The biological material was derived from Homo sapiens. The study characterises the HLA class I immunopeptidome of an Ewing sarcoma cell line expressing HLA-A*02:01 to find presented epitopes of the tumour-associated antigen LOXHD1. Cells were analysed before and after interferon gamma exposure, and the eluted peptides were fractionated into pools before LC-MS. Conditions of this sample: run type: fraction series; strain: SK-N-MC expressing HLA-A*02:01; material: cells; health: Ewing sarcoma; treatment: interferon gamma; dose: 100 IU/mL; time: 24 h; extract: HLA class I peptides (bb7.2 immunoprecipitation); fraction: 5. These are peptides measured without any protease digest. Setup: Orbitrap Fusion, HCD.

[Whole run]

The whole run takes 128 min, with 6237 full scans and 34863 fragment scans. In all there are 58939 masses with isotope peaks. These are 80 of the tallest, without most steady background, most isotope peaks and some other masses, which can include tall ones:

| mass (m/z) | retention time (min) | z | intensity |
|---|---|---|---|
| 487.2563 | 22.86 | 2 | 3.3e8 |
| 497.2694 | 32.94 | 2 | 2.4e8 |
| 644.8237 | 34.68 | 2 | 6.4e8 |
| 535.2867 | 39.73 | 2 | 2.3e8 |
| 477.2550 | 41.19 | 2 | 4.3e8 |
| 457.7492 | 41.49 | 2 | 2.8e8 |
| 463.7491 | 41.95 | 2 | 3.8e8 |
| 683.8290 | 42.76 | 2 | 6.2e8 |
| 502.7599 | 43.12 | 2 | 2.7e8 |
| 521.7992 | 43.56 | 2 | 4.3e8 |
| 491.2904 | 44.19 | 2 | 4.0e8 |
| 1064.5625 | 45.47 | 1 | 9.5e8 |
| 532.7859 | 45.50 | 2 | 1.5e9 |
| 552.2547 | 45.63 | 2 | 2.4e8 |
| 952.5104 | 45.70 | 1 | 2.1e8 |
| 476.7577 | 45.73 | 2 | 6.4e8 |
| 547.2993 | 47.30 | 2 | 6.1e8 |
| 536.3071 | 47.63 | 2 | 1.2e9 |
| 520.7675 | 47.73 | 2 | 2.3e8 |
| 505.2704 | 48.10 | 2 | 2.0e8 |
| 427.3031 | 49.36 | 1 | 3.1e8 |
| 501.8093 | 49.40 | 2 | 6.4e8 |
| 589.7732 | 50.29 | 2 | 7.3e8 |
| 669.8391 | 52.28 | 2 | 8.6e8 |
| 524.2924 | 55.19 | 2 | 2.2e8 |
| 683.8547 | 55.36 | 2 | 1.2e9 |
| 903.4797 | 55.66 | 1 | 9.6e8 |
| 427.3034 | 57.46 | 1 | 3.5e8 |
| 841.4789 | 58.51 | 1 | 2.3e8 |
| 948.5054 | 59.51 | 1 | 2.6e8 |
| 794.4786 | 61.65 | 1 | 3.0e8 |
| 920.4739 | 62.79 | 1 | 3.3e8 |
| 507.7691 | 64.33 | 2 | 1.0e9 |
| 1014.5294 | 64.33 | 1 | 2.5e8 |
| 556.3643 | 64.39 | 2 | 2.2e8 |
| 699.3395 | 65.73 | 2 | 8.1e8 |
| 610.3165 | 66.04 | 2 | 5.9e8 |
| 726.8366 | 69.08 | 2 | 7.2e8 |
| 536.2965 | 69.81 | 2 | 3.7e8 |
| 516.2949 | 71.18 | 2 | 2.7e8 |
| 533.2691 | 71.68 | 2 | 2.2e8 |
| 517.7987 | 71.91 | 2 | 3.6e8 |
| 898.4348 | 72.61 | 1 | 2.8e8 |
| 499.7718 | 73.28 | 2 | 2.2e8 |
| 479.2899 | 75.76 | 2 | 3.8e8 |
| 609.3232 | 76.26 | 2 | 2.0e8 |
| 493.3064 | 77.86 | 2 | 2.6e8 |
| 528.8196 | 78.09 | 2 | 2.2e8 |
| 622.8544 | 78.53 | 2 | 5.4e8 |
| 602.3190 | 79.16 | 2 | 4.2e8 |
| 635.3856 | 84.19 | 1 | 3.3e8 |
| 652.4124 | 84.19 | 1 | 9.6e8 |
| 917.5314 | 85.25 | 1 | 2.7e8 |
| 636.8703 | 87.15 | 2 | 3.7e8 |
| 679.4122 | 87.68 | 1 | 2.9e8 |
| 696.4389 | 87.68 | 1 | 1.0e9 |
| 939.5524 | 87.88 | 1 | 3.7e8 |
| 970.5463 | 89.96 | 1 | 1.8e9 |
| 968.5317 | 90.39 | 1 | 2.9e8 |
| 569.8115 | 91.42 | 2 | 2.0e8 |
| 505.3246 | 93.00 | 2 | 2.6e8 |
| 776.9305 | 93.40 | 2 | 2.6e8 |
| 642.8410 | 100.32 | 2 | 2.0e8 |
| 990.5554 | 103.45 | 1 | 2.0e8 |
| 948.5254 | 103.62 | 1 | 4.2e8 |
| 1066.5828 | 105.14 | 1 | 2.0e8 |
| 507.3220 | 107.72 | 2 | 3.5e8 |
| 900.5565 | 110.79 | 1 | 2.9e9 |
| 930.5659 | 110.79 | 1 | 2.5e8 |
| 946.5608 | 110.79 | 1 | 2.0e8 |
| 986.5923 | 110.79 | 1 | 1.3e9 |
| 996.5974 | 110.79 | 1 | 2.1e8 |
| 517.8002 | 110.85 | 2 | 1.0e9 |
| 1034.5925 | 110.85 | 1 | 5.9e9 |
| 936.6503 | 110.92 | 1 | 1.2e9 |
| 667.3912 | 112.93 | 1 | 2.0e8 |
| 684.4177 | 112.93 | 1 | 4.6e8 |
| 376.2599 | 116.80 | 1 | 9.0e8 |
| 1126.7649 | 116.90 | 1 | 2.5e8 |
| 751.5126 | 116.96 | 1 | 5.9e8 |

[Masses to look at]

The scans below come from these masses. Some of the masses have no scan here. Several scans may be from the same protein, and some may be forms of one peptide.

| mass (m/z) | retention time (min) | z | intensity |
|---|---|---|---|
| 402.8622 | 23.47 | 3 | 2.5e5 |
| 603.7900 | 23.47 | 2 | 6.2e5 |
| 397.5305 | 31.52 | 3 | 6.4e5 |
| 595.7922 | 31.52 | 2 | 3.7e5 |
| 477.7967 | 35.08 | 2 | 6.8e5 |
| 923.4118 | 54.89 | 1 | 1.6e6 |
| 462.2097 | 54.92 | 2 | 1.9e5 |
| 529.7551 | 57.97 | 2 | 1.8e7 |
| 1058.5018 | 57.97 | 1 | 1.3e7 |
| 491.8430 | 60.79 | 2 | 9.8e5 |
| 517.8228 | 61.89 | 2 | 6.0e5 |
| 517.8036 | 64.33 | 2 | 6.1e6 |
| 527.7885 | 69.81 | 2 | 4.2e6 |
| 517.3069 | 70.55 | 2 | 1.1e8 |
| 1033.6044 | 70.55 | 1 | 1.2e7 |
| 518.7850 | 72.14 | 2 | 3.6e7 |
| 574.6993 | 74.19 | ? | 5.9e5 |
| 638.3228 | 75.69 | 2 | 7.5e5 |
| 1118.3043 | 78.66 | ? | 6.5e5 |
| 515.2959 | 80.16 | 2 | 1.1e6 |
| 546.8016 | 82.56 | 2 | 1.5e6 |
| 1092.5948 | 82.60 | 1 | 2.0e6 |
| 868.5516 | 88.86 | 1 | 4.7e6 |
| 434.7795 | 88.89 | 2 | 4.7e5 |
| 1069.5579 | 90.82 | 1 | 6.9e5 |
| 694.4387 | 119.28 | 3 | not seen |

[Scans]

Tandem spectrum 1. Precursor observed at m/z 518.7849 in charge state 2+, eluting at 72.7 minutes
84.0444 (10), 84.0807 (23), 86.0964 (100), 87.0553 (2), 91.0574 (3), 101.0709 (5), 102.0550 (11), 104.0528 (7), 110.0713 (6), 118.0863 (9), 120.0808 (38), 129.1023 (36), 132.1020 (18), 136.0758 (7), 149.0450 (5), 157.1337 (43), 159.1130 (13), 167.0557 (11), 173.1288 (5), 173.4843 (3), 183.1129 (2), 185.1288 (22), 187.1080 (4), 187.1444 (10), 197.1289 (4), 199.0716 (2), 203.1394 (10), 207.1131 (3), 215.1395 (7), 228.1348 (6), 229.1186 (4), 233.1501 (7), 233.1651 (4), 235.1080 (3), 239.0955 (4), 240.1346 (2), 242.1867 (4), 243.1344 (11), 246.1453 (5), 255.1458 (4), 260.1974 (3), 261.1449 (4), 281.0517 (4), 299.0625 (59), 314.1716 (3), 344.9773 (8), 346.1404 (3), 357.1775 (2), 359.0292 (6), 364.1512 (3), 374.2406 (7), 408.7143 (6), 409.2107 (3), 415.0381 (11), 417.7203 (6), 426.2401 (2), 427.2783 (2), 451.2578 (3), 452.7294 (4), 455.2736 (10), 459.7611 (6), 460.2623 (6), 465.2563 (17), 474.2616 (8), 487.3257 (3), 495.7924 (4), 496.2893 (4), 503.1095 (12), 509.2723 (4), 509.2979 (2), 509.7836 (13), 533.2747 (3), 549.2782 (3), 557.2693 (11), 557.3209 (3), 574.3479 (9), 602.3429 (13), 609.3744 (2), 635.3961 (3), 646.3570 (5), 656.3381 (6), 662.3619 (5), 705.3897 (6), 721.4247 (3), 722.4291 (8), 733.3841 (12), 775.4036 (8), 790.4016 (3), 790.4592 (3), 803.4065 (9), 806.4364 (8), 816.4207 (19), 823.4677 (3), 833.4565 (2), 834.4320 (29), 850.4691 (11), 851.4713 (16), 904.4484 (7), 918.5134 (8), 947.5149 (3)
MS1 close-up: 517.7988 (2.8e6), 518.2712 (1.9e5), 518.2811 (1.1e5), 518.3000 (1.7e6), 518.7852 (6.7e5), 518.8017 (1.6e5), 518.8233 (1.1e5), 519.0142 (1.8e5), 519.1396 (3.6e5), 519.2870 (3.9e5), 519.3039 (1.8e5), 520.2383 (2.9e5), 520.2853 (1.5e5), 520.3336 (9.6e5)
First choice: none found
A peptide near this m/z would explain some peaks: ALESFLKQV [z=2] - 118.0863 = y1 | 185.1288 = b2 | 246.1453 = y2 | 314.1716 = b3 | 374.2406 = y3 | 487.3257 = y4 | 721.4247 = y6 | 850.4691 = y7

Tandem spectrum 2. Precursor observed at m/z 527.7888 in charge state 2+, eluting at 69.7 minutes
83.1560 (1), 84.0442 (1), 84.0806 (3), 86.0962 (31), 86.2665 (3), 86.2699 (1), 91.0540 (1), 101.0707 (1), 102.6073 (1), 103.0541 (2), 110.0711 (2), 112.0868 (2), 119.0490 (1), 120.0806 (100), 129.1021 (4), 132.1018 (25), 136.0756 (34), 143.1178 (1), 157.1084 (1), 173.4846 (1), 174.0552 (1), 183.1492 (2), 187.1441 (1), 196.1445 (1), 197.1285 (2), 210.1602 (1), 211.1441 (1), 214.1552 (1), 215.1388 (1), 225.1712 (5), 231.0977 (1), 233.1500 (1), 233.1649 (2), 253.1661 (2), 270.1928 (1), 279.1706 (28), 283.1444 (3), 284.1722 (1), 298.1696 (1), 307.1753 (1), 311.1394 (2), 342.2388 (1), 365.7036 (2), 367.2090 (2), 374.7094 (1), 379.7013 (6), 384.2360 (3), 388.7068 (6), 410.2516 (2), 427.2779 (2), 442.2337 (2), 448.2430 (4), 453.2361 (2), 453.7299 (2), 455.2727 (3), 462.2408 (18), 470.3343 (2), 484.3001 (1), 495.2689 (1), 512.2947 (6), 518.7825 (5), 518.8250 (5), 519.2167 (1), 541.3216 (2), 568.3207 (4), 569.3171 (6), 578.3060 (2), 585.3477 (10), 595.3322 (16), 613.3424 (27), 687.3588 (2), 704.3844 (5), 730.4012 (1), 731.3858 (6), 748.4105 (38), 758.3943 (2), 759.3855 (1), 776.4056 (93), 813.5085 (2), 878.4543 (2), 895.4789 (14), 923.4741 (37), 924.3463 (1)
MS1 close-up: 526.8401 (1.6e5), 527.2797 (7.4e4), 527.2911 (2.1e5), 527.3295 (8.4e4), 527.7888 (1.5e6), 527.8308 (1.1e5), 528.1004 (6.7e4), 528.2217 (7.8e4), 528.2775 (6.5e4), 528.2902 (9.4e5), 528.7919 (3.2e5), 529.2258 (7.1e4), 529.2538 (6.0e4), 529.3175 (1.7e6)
First choice: RLNAGTYFL
Confidence: 0.99
Interpreted peaks: 120.0806 = imm F | 776.4056 = b7 | 748.4105 = a7 | 923.4741 = b8 | 136.0756 = imm Y | 86.0962 = imm L/I | 279.1706 = y2 | 613.3424 = b6 | 132.1018 = y1 | 462.2408 = b8^2 | 595.3322 = b6-H2O | 895.4789 = a8 | 585.3477 = a6 | 388.7068 = b7^2 | 512.2947 = b5 | 379.7013 = b7-H2O^2 | 518.7825 = p-H2O^2 | 283.1444 = int YF-CO | 455.2727 = b4 | 384.2360 = b3 | 253.1661 = b2-NH3 | 453.7299 = b8-NH3^2 | 758.3943 = b7-H2O | 367.2090 = b3-NH3 | 427.2779 = a4 | 112.0868 = imm R-NH3 | 453.2361 = b8-H2O^2 | 442.2337 = y3 | 311.1394 = int YF | 495.2689 = b5-NH3 | 270.1928 = b2 | 298.1696 = b6-H2O^2 | 307.1753 = b6^2 | 759.3855 = b7-NH3 | 484.3001 = a5

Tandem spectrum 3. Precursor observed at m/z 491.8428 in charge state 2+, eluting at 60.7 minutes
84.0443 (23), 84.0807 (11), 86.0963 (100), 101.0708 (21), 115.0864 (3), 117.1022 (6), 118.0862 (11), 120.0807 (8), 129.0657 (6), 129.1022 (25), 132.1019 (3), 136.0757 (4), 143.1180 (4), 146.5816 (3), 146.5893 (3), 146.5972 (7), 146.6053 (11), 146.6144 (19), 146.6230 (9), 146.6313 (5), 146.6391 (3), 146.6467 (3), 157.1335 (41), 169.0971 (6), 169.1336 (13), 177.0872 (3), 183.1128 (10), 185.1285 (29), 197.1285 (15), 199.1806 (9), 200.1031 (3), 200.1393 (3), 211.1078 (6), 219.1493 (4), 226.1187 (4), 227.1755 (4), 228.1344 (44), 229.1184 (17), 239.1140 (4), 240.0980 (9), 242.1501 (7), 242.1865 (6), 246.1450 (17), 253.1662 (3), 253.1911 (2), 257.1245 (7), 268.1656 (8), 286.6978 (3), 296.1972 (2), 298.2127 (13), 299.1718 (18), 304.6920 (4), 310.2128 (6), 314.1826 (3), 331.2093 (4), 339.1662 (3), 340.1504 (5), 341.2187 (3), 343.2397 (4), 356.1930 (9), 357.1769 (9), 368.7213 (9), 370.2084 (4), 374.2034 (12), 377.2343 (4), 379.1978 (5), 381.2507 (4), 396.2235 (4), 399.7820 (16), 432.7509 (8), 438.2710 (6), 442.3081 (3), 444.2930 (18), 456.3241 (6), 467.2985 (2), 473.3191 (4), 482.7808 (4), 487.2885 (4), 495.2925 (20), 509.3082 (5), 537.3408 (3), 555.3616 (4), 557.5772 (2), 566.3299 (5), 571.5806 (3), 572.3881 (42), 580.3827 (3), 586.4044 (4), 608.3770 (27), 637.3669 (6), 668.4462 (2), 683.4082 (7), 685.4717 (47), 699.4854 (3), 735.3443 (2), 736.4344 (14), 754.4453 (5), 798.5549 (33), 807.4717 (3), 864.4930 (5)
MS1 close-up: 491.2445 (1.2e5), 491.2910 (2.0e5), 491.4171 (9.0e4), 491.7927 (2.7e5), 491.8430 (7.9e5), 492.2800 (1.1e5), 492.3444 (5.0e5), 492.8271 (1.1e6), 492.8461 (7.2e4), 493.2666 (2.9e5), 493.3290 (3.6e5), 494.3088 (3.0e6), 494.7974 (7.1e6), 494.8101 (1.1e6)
First choice: ALLLKIRGV
Confidence: 0.99
Interpreted peaks: 86.0963 = imm L/I | 685.4717 = y6 | 572.3881 = y5 | 157.1335 = a2 | 798.5549 = y7 | 185.1285 = b2 | 444.2930 = y4 | 399.7820 = y7^2 | 298.2127 = b3 | 84.0807 = imm K-NH3 | 118.0862 = y1 | 456.3241 = y8^2 | 343.2397 = y6^2 | 331.2093 = y3 | 555.3616 = y5-NH3 | 314.1826 = y3-NH3 | 286.6978 = y5^2 | 668.4462 = y6-NH3

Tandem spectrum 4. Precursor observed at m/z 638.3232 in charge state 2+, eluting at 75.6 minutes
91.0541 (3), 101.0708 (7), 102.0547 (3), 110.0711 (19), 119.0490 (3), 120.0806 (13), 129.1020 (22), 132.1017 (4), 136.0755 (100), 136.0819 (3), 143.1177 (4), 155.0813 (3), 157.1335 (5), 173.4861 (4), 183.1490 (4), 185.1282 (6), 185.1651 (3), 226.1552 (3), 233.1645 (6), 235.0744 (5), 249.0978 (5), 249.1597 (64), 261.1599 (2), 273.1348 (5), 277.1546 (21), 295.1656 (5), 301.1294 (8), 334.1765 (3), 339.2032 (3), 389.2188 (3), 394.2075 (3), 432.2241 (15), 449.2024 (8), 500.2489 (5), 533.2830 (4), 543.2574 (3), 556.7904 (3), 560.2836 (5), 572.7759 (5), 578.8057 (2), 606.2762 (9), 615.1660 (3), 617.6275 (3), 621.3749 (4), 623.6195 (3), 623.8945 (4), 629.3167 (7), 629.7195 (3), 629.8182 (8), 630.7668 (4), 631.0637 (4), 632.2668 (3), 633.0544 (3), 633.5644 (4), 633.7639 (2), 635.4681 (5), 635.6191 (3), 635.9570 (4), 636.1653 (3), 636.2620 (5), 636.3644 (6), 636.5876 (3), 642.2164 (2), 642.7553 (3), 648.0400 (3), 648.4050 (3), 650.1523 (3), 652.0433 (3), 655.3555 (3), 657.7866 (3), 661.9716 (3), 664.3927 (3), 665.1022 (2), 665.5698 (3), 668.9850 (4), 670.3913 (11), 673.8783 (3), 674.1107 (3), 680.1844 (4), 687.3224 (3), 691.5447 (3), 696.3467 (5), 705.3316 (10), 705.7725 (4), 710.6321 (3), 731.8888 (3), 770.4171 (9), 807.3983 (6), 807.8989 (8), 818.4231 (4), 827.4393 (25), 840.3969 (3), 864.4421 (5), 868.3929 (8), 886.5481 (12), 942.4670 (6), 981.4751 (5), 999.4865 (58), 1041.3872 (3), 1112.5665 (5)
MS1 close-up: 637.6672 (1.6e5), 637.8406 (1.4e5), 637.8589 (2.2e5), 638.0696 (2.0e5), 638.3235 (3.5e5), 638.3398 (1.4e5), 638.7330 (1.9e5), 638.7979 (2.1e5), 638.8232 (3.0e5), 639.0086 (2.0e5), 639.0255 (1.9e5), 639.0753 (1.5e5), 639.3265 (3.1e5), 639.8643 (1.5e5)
First choice: YLGDGPLQHYI
Confidence: 0.99
Interpreted peaks: 136.0755 = imm Y | 249.1597 = a2 | 999.4865 = y9 | 827.4393 = y7 | 277.1546 = b2 | 110.0711 = imm H | 432.2241 = y3 | 770.4171 = y6 | 449.2024 = b4 | 629.8182 = p-H2O^2 13C | 301.1294 = int HY | 629.3167 = p-H2O^2 | 101.0708 = imm Q | 942.4670 = y8 | 560.2836 = y4 | 981.4751 = b9 | 273.1348 = int HY-CO | 1112.5665 = y10 | 572.7759 = b10^2 | 295.1656 = y2 | 500.2489 = y9^2 | 132.1017 = y1 | 339.2032 = int PLQ | 556.7904 = y10^2 | 155.0813 = int GP | 543.2574 = y4-NH3 | 334.1765 = b3

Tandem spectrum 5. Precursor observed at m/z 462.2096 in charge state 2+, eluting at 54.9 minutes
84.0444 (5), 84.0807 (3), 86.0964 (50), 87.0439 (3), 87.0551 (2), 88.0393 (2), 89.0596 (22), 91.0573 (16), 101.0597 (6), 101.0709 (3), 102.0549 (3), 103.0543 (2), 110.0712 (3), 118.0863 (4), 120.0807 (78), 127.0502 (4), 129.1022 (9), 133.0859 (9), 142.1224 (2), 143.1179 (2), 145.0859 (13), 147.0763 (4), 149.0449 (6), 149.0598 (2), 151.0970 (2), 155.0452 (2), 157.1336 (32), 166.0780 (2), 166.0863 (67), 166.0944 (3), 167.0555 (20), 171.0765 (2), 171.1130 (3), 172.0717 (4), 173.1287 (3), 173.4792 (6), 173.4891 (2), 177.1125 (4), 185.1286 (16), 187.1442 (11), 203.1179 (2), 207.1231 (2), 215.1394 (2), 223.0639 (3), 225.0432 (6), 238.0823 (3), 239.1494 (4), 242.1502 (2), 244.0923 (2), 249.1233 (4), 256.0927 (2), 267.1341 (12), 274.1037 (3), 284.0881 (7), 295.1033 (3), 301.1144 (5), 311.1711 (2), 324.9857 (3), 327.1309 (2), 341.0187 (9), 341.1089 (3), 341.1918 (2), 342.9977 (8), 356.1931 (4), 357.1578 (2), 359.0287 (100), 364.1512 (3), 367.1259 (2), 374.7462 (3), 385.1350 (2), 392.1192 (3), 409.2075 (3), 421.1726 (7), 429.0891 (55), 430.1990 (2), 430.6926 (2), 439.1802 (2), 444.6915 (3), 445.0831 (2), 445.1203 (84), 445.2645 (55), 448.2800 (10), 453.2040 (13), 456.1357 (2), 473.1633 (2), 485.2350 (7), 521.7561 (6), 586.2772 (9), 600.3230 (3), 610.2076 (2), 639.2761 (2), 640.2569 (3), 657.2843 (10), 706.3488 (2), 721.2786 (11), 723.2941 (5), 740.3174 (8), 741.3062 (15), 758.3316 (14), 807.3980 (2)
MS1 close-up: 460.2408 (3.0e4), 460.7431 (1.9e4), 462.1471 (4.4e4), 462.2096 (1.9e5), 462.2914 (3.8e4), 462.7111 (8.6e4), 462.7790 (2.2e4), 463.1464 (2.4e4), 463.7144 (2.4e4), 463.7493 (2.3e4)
First choice: ALGNEGDTF
Confidence: 0.99
Interpreted peaks: 120.0807 = imm F | 166.0863 = y1 | 86.0964 = imm L/I | 157.1336 = a2 | 185.1286 = b2 | 741.3062 = b8-NH3 | 758.3316 = b8 | 453.2040 = p-H2O^2 | 267.1341 = y2 | 721.2786 = y7-H2O | 657.2843 = b7 | 740.3174 = b8-H2O | 421.1726 = y4-H2O | 485.2350 = b5 | 84.0444 = imm E-H2O | 301.1144 = int GNE | 356.1931 = b4 | 249.1233 = y2-H2O | 640.2569 = b7-NH3 | 102.0549 = imm E | 364.1512 = y3-H2O | 274.1037 = int GDT | 242.1502 = b3 | 439.1802 = y4 | 639.2761 = b7-H2O | 88.0393 = imm D | 256.0927 = int GDT-H2O | 87.0551 = imm N

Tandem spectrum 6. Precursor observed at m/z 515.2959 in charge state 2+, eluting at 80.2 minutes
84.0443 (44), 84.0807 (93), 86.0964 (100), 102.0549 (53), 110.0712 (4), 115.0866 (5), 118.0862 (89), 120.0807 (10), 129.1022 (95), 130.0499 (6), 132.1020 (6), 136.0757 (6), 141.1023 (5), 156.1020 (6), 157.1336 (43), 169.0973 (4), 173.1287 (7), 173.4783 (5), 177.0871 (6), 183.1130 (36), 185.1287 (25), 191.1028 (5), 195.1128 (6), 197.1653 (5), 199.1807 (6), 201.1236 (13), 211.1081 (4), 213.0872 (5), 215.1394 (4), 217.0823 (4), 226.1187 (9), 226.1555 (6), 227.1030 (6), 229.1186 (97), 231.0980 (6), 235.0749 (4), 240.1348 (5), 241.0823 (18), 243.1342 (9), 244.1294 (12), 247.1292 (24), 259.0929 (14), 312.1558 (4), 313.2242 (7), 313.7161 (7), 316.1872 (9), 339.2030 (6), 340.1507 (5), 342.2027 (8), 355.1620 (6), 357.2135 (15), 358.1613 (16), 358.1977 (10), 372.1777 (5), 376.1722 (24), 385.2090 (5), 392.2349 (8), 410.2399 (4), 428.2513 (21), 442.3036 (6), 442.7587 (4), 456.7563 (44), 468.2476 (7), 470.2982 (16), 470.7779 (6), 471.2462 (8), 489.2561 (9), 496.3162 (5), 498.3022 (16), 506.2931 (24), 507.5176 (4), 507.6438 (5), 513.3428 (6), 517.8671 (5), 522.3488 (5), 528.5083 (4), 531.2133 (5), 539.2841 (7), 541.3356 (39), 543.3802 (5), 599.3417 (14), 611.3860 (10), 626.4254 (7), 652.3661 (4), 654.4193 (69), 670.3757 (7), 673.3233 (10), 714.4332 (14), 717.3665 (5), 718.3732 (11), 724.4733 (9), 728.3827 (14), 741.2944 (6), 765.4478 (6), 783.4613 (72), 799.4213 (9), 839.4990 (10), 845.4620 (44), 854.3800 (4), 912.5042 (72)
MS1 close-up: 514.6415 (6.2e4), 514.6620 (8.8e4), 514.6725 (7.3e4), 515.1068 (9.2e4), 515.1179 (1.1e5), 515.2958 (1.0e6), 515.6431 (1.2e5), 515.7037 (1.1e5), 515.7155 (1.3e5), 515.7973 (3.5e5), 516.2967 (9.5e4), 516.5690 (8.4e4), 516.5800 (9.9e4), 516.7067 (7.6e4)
First choice: KALEVLEEV
Confidence: 0.40
Lower-ranked matches: ISQVLLEEV - 0.40; DLAKILEEV - 0.05
More than one peptide fits the precursor and some of the fragments.
Interpreted peaks, assuming the first: 86.0964 = imm L/I | 229.1186 = y2-H2O | 84.0807 = imm K-NH3 | 118.0862 = y1 | 783.4613 = b7 | 912.5042 = b8 | 654.4193 = b6 | 102.0549 = imm E | 456.7563 = b8^2 | 84.0443 = imm E-H2O | 157.1336 = int AL-CO | 541.3356 = b5 | 183.1130 = b2-NH3 | 185.1287 = int AL | 376.1722 = y3 | 247.1292 = y2 | 506.2931 = p-H2O^2 | 241.0823 = int EE-H2O | 358.1613 = y3-H2O | 259.0929 = int EE | 243.1342 = int LE | 489.2561 = y4 | 342.2027 = int LEV | 471.2462 = y4-H2O | 392.2349 = b7^2 | 626.4254 = a6 | 313.2242 = b3 | 765.4478 = b7-H2O | 231.0980 = int EE-CO | 513.3428 = a5 | 372.1777 = int LEE | 717.3665 = y6 | 215.1394 = int LE-CO

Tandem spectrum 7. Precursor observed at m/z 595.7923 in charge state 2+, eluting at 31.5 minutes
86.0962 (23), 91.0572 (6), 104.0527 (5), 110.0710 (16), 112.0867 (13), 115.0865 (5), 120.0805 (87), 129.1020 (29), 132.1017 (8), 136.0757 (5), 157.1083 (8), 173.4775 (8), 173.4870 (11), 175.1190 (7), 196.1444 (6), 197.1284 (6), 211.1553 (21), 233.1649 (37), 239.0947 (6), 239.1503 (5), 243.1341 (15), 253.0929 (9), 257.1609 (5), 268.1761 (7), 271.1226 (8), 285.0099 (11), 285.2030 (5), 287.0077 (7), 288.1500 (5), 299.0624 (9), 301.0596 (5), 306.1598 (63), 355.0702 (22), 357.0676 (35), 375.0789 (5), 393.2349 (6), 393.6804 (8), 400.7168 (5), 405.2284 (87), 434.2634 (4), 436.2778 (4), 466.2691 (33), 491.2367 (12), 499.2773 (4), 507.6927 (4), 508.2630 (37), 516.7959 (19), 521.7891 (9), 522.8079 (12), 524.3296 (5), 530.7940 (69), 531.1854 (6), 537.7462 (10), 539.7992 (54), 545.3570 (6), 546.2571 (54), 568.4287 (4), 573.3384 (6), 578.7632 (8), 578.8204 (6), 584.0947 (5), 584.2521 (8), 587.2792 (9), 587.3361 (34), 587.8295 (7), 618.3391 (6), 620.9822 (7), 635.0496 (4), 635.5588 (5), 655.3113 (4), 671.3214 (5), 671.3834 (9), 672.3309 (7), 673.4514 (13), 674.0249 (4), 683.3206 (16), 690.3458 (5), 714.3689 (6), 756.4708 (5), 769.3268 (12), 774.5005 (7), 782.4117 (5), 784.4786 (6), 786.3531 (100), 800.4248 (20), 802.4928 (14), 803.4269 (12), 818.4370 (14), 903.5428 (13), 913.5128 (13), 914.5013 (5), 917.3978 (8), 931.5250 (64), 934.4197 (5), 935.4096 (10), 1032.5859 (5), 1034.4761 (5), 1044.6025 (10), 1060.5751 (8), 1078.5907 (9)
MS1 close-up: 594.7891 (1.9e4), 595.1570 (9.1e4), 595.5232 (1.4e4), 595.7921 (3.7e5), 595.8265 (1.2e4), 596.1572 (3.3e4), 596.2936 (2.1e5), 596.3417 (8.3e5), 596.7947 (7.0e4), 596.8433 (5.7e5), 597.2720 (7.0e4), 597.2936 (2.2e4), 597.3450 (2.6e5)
First choice: RVHDYDMRV
Confidence: 0.99
Interpreted peaks: 786.3531 = b6 | 405.2284 = y3 | 508.2630 = b4 | 110.0710 = imm H | 683.3206 = y5 | 112.0867 = imm R-NH3 | 769.3268 = b6-NH3 | 491.2367 = b4-NH3 | 935.4096 = y7 | 587.2792 = p-NH3^2 | 917.3978 = b7 | 393.6804 = b6^2 | 393.2349 = b3 | 531.1854 = int HDYD | 257.1609 = y2-NH3 | 104.0527 = imm M | 239.1503 = b2-NH3 | 671.3214 = b5 | 136.0757 = imm Y | 1034.4761 = y8
Another precursor seems to contribute: FLKRKEEEL [z=2] - 132.1017 = y1 | 545.3570 = b4 | 673.4514 = b5 | 802.4928 = b6 | 803.4269 = y6 | 931.5250 = y7 | 1044.6025 = y8 | 1060.5751 = b8

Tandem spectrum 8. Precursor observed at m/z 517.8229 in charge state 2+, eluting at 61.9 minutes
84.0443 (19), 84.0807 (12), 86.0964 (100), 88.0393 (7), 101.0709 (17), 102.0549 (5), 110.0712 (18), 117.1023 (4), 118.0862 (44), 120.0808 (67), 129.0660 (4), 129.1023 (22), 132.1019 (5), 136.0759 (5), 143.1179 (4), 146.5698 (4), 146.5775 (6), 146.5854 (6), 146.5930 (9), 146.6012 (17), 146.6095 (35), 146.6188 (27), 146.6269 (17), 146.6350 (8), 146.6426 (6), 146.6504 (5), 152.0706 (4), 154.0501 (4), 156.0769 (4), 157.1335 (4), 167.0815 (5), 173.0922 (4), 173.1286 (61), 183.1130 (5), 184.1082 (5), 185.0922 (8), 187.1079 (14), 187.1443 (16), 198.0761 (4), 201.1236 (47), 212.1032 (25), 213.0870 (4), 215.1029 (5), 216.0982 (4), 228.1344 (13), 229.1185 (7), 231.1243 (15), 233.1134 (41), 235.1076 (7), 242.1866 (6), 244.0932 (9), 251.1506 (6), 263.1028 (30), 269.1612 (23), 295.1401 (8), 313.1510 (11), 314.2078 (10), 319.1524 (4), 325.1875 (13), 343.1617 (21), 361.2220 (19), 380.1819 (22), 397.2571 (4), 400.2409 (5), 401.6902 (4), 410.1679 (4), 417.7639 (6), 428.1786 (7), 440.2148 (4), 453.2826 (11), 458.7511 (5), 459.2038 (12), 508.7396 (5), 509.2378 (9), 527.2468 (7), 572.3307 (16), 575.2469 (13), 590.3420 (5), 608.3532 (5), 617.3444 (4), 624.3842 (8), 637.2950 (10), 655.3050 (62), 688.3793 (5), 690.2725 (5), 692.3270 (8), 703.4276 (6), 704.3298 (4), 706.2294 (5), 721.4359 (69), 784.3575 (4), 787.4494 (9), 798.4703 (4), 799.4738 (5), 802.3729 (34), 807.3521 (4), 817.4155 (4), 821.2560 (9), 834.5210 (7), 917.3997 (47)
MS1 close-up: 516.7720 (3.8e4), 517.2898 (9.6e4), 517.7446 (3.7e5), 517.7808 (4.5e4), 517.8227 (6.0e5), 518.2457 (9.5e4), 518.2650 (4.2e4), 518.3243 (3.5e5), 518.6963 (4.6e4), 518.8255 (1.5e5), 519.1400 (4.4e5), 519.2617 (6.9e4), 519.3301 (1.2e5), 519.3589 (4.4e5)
First choice: SLIPNLKHL
Confidence: 0.95
Interpreted peaks: 86.0964 = imm L/I | 721.4359 = y6 | 173.1286 = a2 | 201.1236 = b2 | 269.1612 = y2 | 361.2220 = y6^2 | 110.0712 = imm H | 325.1875 = int IPN | 84.0807 = imm K-NH3 | 453.2826 = int PNLK | 314.2078 = b3 | 624.3842 = y5 | 834.5210 = y7 | 417.7639 = y7^2 | 251.1506 = y2-H2O | 590.3420 = int PNLKH | 132.1019 = y1 | 183.1130 = b2-H2O | 397.2571 = y3

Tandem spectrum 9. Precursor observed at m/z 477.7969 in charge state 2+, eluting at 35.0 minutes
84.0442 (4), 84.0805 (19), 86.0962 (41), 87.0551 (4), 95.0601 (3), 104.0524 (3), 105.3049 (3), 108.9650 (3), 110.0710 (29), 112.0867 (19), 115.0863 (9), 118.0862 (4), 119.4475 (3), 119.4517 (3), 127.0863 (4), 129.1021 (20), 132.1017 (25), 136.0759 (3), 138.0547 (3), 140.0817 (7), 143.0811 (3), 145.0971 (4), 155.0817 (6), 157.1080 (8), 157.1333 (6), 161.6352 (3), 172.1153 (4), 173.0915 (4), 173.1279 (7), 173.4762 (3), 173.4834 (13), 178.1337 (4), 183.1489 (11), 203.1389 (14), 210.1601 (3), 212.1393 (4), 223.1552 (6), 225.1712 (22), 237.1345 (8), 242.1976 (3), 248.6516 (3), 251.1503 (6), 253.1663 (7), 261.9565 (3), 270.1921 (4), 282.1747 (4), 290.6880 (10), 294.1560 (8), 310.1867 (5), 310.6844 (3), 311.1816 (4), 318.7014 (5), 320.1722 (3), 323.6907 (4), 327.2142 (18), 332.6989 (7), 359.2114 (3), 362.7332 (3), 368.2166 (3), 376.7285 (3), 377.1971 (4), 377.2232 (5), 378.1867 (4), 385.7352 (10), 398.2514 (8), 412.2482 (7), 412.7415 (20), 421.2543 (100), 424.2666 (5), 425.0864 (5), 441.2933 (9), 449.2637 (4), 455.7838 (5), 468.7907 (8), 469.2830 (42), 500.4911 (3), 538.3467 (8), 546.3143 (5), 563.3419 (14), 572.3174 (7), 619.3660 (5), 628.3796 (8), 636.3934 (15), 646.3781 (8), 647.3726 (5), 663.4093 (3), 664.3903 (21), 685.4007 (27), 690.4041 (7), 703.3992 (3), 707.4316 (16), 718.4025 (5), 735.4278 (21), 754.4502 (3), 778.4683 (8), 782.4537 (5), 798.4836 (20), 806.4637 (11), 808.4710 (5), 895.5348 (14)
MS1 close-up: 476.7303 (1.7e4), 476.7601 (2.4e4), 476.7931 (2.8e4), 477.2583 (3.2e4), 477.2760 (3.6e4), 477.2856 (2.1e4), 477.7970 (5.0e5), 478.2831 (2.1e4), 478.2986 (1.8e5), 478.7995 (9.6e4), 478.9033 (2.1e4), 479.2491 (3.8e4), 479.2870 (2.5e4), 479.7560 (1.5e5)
First choice: RLGPRTAAL
Confidence: 0.99
Interpreted peaks: 469.2830 = p-NH3^2 | 86.0962 = imm L/I | 685.4007 = y7 | 132.1017 = y1 | 735.4278 = b7-NH3 | 664.3903 = b6-NH3 | 798.4836 = y8 | 112.0867 = imm R-NH3 | 327.2142 = b3 | 563.3419 = b5-NH3 | 203.1389 = y2 | 806.4637 = b8-NH3 | 290.6880 = b5^2 | 468.7907 = p-H2O^2 | 628.3796 = y6 | 253.1663 = b2-NH3 | 412.2482 = b8^2 | 332.6989 = b6-NH3^2 | 310.1867 = b3-NH3 | 424.2666 = b4 | 311.1816 = int GPR | 270.1921 = b2 | 282.1747 = b5-NH3^2 | 663.4093 = b6-H2O | 242.1976 = a2 | 376.7285 = b7^2 | 368.2166 = b7-NH3^2

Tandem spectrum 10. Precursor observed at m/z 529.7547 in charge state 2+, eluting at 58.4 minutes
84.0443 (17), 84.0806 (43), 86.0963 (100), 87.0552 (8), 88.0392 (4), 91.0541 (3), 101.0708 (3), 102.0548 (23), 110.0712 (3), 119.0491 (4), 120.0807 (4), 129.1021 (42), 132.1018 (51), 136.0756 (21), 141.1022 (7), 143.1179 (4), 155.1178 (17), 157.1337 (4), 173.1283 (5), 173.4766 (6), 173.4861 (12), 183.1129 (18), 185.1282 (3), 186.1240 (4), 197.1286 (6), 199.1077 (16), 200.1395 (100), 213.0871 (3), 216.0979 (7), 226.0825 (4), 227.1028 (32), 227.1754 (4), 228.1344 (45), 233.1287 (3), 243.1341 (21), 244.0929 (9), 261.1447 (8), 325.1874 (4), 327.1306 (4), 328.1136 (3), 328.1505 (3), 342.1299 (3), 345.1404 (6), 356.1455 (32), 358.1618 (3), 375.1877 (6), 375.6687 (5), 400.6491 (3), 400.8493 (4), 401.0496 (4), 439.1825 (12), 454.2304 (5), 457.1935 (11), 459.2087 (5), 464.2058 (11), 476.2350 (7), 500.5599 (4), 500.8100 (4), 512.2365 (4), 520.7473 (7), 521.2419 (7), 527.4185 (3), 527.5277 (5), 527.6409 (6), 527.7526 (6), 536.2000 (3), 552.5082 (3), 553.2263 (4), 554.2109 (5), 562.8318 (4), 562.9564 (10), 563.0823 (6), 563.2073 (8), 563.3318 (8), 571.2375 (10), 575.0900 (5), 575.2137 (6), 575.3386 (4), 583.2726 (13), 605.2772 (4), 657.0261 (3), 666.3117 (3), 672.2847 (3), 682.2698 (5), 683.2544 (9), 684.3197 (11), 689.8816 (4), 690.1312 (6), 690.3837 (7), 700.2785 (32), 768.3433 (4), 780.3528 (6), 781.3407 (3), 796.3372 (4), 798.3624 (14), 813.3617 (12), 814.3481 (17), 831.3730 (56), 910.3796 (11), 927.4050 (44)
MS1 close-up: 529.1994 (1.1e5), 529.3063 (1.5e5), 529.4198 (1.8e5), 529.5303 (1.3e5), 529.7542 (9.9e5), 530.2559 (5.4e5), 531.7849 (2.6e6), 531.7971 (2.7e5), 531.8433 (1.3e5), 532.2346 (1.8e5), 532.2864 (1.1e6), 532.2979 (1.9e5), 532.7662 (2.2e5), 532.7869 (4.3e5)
First choice: NLPEETNEL
Confidence: 0.99
Interpreted peaks: 86.0963 = imm L/I | 200.1395 = a2 | 831.3730 = y7 | 132.1018 = y1 | 228.1344 = b2 | 927.4050 = b8 | 700.2785 = int PEETNE | 227.1028 = int PE | 356.1455 = int PEE | 102.0548 = imm E | 243.1341 = y2-H2O | 84.0443 = imm E-H2O | 814.3481 = y7-NH3 | 199.1077 = int PE-CO | 798.3624 = b7 | 583.2726 = b5 | 813.3617 = y7-H2O | 910.3796 = b8-NH3 | 684.3197 = b6 | 457.1935 = int PEET | 571.2375 = int PEETN | 244.0929 = int NE | 87.0552 = a1 | 261.1447 = y2 | 521.2419 = p-NH3^2 | 476.2350 = y4 | 520.7473 = p-H2O^2 | 216.0979 = int TN | 345.1404 = int ETN | 375.1877 = y3 | 780.3528 = b7-H2O | 459.2087 = y4-NH3 | 454.2304 = b4 | 226.0825 = int NE-H2O | 325.1874 = b3 | 327.1306 = int ETN-H2O | 605.2772 = y5 | 666.3117 = b6-H2O | 358.1618 = y3-NH3 | 781.3407 = b7-NH3

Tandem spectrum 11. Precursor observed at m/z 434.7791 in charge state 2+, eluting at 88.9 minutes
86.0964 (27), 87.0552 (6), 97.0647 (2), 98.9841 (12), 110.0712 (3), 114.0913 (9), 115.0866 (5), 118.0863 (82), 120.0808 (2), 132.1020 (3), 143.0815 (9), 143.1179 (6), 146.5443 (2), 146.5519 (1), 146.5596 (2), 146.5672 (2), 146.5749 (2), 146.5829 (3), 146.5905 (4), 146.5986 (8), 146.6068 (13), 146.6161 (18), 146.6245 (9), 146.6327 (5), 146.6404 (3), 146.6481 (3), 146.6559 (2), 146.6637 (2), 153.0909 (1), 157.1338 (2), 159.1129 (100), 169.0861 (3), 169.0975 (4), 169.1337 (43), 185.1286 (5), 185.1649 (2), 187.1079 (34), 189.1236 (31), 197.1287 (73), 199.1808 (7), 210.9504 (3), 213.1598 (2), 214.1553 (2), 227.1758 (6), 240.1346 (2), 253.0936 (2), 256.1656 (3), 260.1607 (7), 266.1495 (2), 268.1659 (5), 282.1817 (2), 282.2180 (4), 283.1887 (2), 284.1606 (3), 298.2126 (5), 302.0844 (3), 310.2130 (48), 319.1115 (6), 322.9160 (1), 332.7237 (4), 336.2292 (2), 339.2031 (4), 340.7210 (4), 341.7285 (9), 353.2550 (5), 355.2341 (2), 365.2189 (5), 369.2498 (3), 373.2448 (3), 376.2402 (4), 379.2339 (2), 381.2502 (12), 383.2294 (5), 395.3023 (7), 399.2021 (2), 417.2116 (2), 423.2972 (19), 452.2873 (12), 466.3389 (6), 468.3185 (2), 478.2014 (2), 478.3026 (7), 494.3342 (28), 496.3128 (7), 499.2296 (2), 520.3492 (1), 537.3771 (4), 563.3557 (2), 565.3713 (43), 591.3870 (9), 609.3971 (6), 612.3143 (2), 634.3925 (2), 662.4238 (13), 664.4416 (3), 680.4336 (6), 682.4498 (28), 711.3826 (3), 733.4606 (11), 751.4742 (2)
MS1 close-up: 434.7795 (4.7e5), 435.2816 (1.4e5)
First choice: SVPVIIAAV
Confidence: 0.99
Interpreted peaks: 159.1129 = a2 | 118.0863 = y1 | 197.1287 = int VP | 310.2130 = int PVI | 169.1337 = int VP-CO | 565.3713 = int PVIIAA | 187.1079 = b2 | 189.1236 = y2 | 682.4498 = y7 | 494.3342 = int PVIIA | 86.0964 = imm L/I | 423.2972 = int PVII | 662.4238 = b7-H2O | 733.4606 = b8-H2O | 143.0815 = int AA | 591.3870 = b6-H2O | 478.3026 = b5-H2O | 260.1607 = y3 | 496.3128 = b5 | 199.1808 = int II-CO | 227.1758 = int II | 609.3971 = b6 | 680.4336 = b7 | 115.0866 = int AA-CO | 185.1286 = int IA | 298.2126 = int IIA | 365.2189 = b4-H2O | 383.2294 = b4 | 169.0975 = b2-H2O | 373.2448 = y4 | 369.2498 = int IIAA | 256.1656 = a3 | 284.1606 = b3 | 751.4742 = b8 | 157.1338 = int IA-CO | 468.3185 = a5 | 213.1598 = int VI | 355.2341 = y4-H2O | 266.1495 = b3-H2O | 185.1649 = int VI-CO

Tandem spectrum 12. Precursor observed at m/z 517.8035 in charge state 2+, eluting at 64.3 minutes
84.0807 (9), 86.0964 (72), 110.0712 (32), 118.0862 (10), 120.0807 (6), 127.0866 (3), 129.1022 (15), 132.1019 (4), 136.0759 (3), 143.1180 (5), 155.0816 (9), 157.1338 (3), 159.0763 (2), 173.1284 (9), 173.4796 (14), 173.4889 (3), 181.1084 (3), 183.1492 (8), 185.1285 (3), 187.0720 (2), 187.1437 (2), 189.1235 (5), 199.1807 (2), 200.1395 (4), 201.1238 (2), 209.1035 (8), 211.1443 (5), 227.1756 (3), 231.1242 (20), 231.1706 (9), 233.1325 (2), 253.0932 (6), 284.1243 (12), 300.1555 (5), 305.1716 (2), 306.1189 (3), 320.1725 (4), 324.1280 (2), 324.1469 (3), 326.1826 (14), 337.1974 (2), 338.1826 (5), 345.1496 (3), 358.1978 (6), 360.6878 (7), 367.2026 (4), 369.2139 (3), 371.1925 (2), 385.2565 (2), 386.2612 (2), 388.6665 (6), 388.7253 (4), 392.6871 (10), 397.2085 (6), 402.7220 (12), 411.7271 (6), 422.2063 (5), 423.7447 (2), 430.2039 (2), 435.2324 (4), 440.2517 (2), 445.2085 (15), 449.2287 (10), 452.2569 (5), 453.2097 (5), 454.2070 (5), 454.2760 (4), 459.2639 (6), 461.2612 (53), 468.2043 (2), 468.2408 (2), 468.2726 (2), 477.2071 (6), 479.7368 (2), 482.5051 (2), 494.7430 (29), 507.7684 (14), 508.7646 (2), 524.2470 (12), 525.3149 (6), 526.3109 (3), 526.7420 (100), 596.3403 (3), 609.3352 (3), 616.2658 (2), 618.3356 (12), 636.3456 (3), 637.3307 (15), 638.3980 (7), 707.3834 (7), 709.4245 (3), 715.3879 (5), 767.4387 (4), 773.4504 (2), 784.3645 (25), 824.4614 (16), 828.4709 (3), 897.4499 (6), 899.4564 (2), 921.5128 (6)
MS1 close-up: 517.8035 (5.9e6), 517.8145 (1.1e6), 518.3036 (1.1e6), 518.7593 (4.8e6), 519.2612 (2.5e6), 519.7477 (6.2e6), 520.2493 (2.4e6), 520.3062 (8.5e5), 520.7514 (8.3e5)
First choice: LPGELAKHAV
Confidence: 0.99
Interpreted peaks: 86.0964 = imm L/I | 461.2612 = y9^2 | 110.0712 = imm H | 824.4614 = y8 | 326.1826 = y3 | 284.1243 = int PGE | 118.0862 = y1 | 84.0807 = imm K-NH3 | 183.1492 = a2 | 638.3980 = y6 | 459.2639 = b9^2 | 397.2085 = b4 | 525.3149 = y5 | 921.5128 = y9 | 300.1555 = int GEL | 452.2569 = y9-H2O^2 | 189.1235 = y2 | 211.1443 = b2 | 454.2760 = y4 | 767.4387 = y7 | 596.3403 = int PGELAK | 709.4245 = b7 | 369.2139 = a4 | 828.4709 = b8-H2O | 371.1925 = int GELA | 423.7447 = b8^2 | 337.1974 = int AKH

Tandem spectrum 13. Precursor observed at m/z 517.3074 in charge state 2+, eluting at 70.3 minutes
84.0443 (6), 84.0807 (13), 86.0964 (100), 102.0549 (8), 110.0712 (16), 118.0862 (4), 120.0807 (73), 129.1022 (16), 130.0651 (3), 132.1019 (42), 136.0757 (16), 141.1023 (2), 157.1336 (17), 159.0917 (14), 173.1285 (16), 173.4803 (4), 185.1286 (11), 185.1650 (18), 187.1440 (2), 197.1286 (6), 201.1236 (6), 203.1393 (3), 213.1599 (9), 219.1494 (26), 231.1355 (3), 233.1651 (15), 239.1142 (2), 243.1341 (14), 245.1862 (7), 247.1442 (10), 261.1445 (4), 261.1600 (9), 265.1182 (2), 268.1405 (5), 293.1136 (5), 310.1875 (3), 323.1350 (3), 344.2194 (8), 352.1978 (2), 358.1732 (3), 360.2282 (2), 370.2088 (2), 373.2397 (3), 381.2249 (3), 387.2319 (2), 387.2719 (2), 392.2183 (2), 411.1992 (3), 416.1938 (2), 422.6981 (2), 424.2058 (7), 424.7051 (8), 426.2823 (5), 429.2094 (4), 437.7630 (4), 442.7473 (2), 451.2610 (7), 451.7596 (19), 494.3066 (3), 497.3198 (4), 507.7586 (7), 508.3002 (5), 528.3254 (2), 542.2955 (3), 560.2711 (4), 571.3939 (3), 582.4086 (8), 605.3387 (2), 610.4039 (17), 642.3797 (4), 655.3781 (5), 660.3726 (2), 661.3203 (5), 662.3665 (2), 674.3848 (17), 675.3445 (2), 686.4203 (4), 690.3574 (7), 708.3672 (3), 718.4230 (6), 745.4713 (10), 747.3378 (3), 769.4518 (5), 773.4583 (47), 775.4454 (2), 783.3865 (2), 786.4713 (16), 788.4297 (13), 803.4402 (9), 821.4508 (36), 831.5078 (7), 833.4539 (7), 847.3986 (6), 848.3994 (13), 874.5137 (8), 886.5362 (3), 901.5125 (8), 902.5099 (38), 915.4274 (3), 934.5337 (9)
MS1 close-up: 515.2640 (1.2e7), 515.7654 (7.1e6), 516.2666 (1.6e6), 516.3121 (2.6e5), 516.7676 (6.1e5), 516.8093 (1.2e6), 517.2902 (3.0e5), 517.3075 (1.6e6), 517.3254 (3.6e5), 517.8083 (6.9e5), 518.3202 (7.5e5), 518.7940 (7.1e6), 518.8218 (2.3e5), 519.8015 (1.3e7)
First choice: VLGRALYEL
Confidence: 0.98
Interpreted peaks: 86.0964 = imm L/I | 132.1019 = y1 | 902.5099 = b8 | 821.4508 = y7 | 451.7596 = b8^2 | 185.1650 = a2 | 157.1336 = int AL-CO | 610.4039 = b6 | 136.0757 = imm Y | 243.1341 = y2-H2O | 185.1286 = int AL | 803.4402 = y7-H2O | 934.5337 = y8 | 213.1599 = b2 | 582.4086 = a6 | 874.5137 = a8 | 102.0549 = imm E | 424.2058 = y3 | 84.0443 = imm E-H2O | 293.1136 = int YE | 426.2823 = b4 | 508.3002 = p-H2O^2 | 497.3198 = b5 | 261.1445 = y2 | 265.1182 = int YE-CO

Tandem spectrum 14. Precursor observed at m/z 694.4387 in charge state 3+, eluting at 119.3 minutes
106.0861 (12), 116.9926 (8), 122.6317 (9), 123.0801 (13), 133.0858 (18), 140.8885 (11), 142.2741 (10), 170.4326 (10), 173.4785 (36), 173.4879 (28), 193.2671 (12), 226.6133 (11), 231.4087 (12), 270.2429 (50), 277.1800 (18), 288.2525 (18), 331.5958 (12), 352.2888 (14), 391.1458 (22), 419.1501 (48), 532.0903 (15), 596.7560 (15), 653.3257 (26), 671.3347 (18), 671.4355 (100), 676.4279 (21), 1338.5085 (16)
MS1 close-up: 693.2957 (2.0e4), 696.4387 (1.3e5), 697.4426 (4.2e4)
First choice: no peptide assigned

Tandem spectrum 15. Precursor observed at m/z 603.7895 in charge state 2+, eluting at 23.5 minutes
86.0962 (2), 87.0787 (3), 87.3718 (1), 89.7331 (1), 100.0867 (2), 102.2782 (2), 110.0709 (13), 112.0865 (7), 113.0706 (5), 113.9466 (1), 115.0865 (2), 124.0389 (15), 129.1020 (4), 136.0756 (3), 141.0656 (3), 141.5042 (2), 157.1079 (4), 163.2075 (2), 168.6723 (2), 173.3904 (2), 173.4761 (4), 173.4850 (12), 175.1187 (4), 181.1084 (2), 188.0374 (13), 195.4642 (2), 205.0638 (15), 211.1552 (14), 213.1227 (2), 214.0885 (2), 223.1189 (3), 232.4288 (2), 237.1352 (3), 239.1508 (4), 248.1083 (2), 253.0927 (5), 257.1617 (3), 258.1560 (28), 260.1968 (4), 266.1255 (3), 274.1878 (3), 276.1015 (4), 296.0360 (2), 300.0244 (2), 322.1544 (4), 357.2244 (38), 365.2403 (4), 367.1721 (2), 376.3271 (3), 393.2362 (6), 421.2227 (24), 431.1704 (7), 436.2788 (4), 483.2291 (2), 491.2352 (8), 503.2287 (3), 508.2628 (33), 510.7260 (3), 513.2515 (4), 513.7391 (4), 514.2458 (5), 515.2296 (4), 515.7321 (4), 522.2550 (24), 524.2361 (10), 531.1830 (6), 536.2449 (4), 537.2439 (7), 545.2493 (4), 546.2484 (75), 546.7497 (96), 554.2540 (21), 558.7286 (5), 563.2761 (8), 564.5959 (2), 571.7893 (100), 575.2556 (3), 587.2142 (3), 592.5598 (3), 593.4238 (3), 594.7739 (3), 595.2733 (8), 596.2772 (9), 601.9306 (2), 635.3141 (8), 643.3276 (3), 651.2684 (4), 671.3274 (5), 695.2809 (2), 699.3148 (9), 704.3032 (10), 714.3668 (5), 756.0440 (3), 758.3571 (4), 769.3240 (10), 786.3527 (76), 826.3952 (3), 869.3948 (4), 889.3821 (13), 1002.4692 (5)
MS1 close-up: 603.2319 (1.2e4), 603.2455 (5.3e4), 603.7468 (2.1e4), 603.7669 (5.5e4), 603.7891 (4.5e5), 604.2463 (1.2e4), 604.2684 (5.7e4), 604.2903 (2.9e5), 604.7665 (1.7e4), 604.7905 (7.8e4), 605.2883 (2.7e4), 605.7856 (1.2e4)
Relative to scan 7, this peptide measures about 15.99 Da heavier. Recurring here: that scan's b3, b4, b5 and b6. Moved by the same mass: that scan's y3 to 421.2227, y5 to 699.3148.
First choice: RVHDYDM(+15.99)RV
Confidence: 0.99
Interpreted peaks: 571.7893 = p-CH4SO^2 | 786.3527 = b6 | 357.2244 = y3-CH4SO | 508.2628 = b4 | 421.2227 = y3 | 110.0709 = imm H | 769.3240 = b6-NH3 | 699.3148 = y5 | 491.2352 = b4-NH3 | 635.3141 = y5-CH4SO | 595.2733 = p-NH3^2 | 112.0865 = imm R-NH3 | 531.1830 = int HDYD | 393.2362 = b3 | 671.3274 = b5 | 365.2403 = a3 | 758.3571 = a6 | 536.2449 = y4 | 545.2493 = b8^2 | 869.3948 = b7-CH4SO | 239.1508 = b2-NH3 | 643.3276 = a5 | 274.1878 = y2 | 257.1617 = y2-NH3 | 136.0756 = imm Y

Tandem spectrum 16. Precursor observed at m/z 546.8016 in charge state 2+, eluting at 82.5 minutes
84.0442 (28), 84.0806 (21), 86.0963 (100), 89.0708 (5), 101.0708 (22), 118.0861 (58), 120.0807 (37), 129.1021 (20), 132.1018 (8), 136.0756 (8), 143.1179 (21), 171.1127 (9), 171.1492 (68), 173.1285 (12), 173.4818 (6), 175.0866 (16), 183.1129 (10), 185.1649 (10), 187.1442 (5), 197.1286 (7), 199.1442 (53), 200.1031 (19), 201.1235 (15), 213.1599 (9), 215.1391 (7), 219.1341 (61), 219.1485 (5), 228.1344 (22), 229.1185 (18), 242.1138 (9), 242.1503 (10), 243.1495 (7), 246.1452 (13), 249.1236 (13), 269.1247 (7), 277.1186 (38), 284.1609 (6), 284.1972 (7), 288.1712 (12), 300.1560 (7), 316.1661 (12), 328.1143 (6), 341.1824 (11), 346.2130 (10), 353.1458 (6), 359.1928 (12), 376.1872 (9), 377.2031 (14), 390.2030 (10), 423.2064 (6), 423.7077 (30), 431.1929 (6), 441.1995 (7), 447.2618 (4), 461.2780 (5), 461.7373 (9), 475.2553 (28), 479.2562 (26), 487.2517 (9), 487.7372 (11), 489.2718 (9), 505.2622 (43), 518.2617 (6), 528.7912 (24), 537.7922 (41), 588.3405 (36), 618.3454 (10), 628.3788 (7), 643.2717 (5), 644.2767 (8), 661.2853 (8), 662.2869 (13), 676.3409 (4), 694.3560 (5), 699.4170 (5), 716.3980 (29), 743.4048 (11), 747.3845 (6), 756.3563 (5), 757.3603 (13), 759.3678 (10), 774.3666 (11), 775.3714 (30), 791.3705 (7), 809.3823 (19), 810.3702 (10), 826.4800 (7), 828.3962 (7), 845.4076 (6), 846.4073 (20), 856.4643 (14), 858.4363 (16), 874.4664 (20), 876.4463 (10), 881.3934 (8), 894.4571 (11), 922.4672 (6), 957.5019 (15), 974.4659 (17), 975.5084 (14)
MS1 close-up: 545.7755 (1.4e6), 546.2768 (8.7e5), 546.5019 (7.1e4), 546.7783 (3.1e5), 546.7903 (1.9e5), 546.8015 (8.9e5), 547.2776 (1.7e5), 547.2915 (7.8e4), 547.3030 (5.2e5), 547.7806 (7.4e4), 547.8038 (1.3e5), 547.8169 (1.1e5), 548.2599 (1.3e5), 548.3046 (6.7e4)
First choice: VVFEIQGTTV
Confidence: 0.99
Interpreted peaks: 86.0963 = imm L/I | 171.1492 = a2 | 219.1341 = y2 | 118.0861 = y1 | 199.1442 = b2 | 505.2622 = y5 | 537.7922 = p-H2O^2 | 277.1186 = int FE | 120.0807 = imm F | 588.3405 = b5 | 716.3980 = b6 | 475.2553 = b4 | 84.0442 = imm E-H2O | 101.0708 = imm Q | 874.4664 = b8 | 201.1235 = y2-H2O | 957.5019 = b9-H2O | 975.5084 = b9 | 377.2031 = y4 | 856.4643 = b8-H2O | 249.1236 = int FE-CO | 359.1928 = y4-H2O | 894.4571 = y8 | 876.4463 = y8-H2O | 242.1503 = int IQ | 618.3454 = y6 | 390.2030 = int FEI | 346.2130 = b3 | 376.1872 = int VFE | 487.2517 = y5-H2O | 489.2718 = int VFEI | 747.3845 = y7 | 518.2617 = int FEIQ | 447.2618 = a4

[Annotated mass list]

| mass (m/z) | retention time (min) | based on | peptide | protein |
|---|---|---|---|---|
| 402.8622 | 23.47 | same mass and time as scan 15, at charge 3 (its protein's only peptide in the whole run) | RVHDYDM(+15.99)RV | YTHDC1 (rests on one peptide) |
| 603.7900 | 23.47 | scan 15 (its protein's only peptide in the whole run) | RVHDYDM(+15.99)RV | YTHDC1 (rests on one peptide) |
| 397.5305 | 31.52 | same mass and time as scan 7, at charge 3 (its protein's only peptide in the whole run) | RVHDYDMRV | YTHDC1 (rests on one peptide) |
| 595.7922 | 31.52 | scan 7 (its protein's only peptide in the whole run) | RVHDYDMRV | YTHDC1 (rests on one peptide) |
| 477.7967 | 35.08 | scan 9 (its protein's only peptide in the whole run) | RLGPRTAAL | RCN2 (rests on one peptide) |
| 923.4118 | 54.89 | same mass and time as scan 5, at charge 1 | ALGNEGDTF | RHOBTB3 |
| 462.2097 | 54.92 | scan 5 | ALGNEGDTF | RHOBTB3 |
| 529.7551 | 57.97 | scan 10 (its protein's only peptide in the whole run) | NLPEETNEL | SNRPA (rests on one peptide) |
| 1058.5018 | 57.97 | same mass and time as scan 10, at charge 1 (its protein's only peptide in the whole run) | NLPEETNEL | SNRPA (rests on one peptide) |
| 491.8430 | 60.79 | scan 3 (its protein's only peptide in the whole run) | ALLLKIRGV | DYNC2LI1 (rests on one peptide) |
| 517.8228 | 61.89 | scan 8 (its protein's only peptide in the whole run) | SLIPNLKHL | KIAA1958 (rests on one peptide) |
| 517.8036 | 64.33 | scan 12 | LPGELAKHAV | H2BC26 (or a close relative) |
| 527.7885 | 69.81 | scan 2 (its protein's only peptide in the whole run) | RLNAGTYFL | MT-ND4 (rests on one peptide) |
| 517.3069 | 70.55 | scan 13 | VLGRALYEL | NCSTN |
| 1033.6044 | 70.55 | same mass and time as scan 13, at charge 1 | VLGRALYEL | NCSTN |
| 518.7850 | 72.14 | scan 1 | unknown | - |
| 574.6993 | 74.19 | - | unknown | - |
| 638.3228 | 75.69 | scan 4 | YLGDGPLQHYI | NCSTN |
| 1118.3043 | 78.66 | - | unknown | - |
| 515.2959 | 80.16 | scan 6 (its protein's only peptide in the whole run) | KALEVLEEV (only a guess) | CCT6B, if the peptide is right (rests on one peptide) |
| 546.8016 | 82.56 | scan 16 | VVFEIQGTTV | RHOBTB3 |
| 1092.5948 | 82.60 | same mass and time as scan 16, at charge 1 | VVFEIQGTTV | RHOBTB3 |
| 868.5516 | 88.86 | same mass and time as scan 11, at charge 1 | SVPVIIAAV | RHOBTB3 |
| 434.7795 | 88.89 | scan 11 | SVPVIIAAV | RHOBTB3 |
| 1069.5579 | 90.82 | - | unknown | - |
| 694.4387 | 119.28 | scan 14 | unknown | - |

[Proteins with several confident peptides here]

- Scans 4 and 13: 2 peptides of Nicastrin (NCSTN, Q92542). These scans cover residues 493-501 and 545-555 of its 709 residues.
- Scans 5, 11 and 16: 3 peptides of Rho-related BTB domain-containing protein 3 (RHOBTB3, O94955). These scans cover residues 7-15, 125-133 and 422-431 of its 611 residues.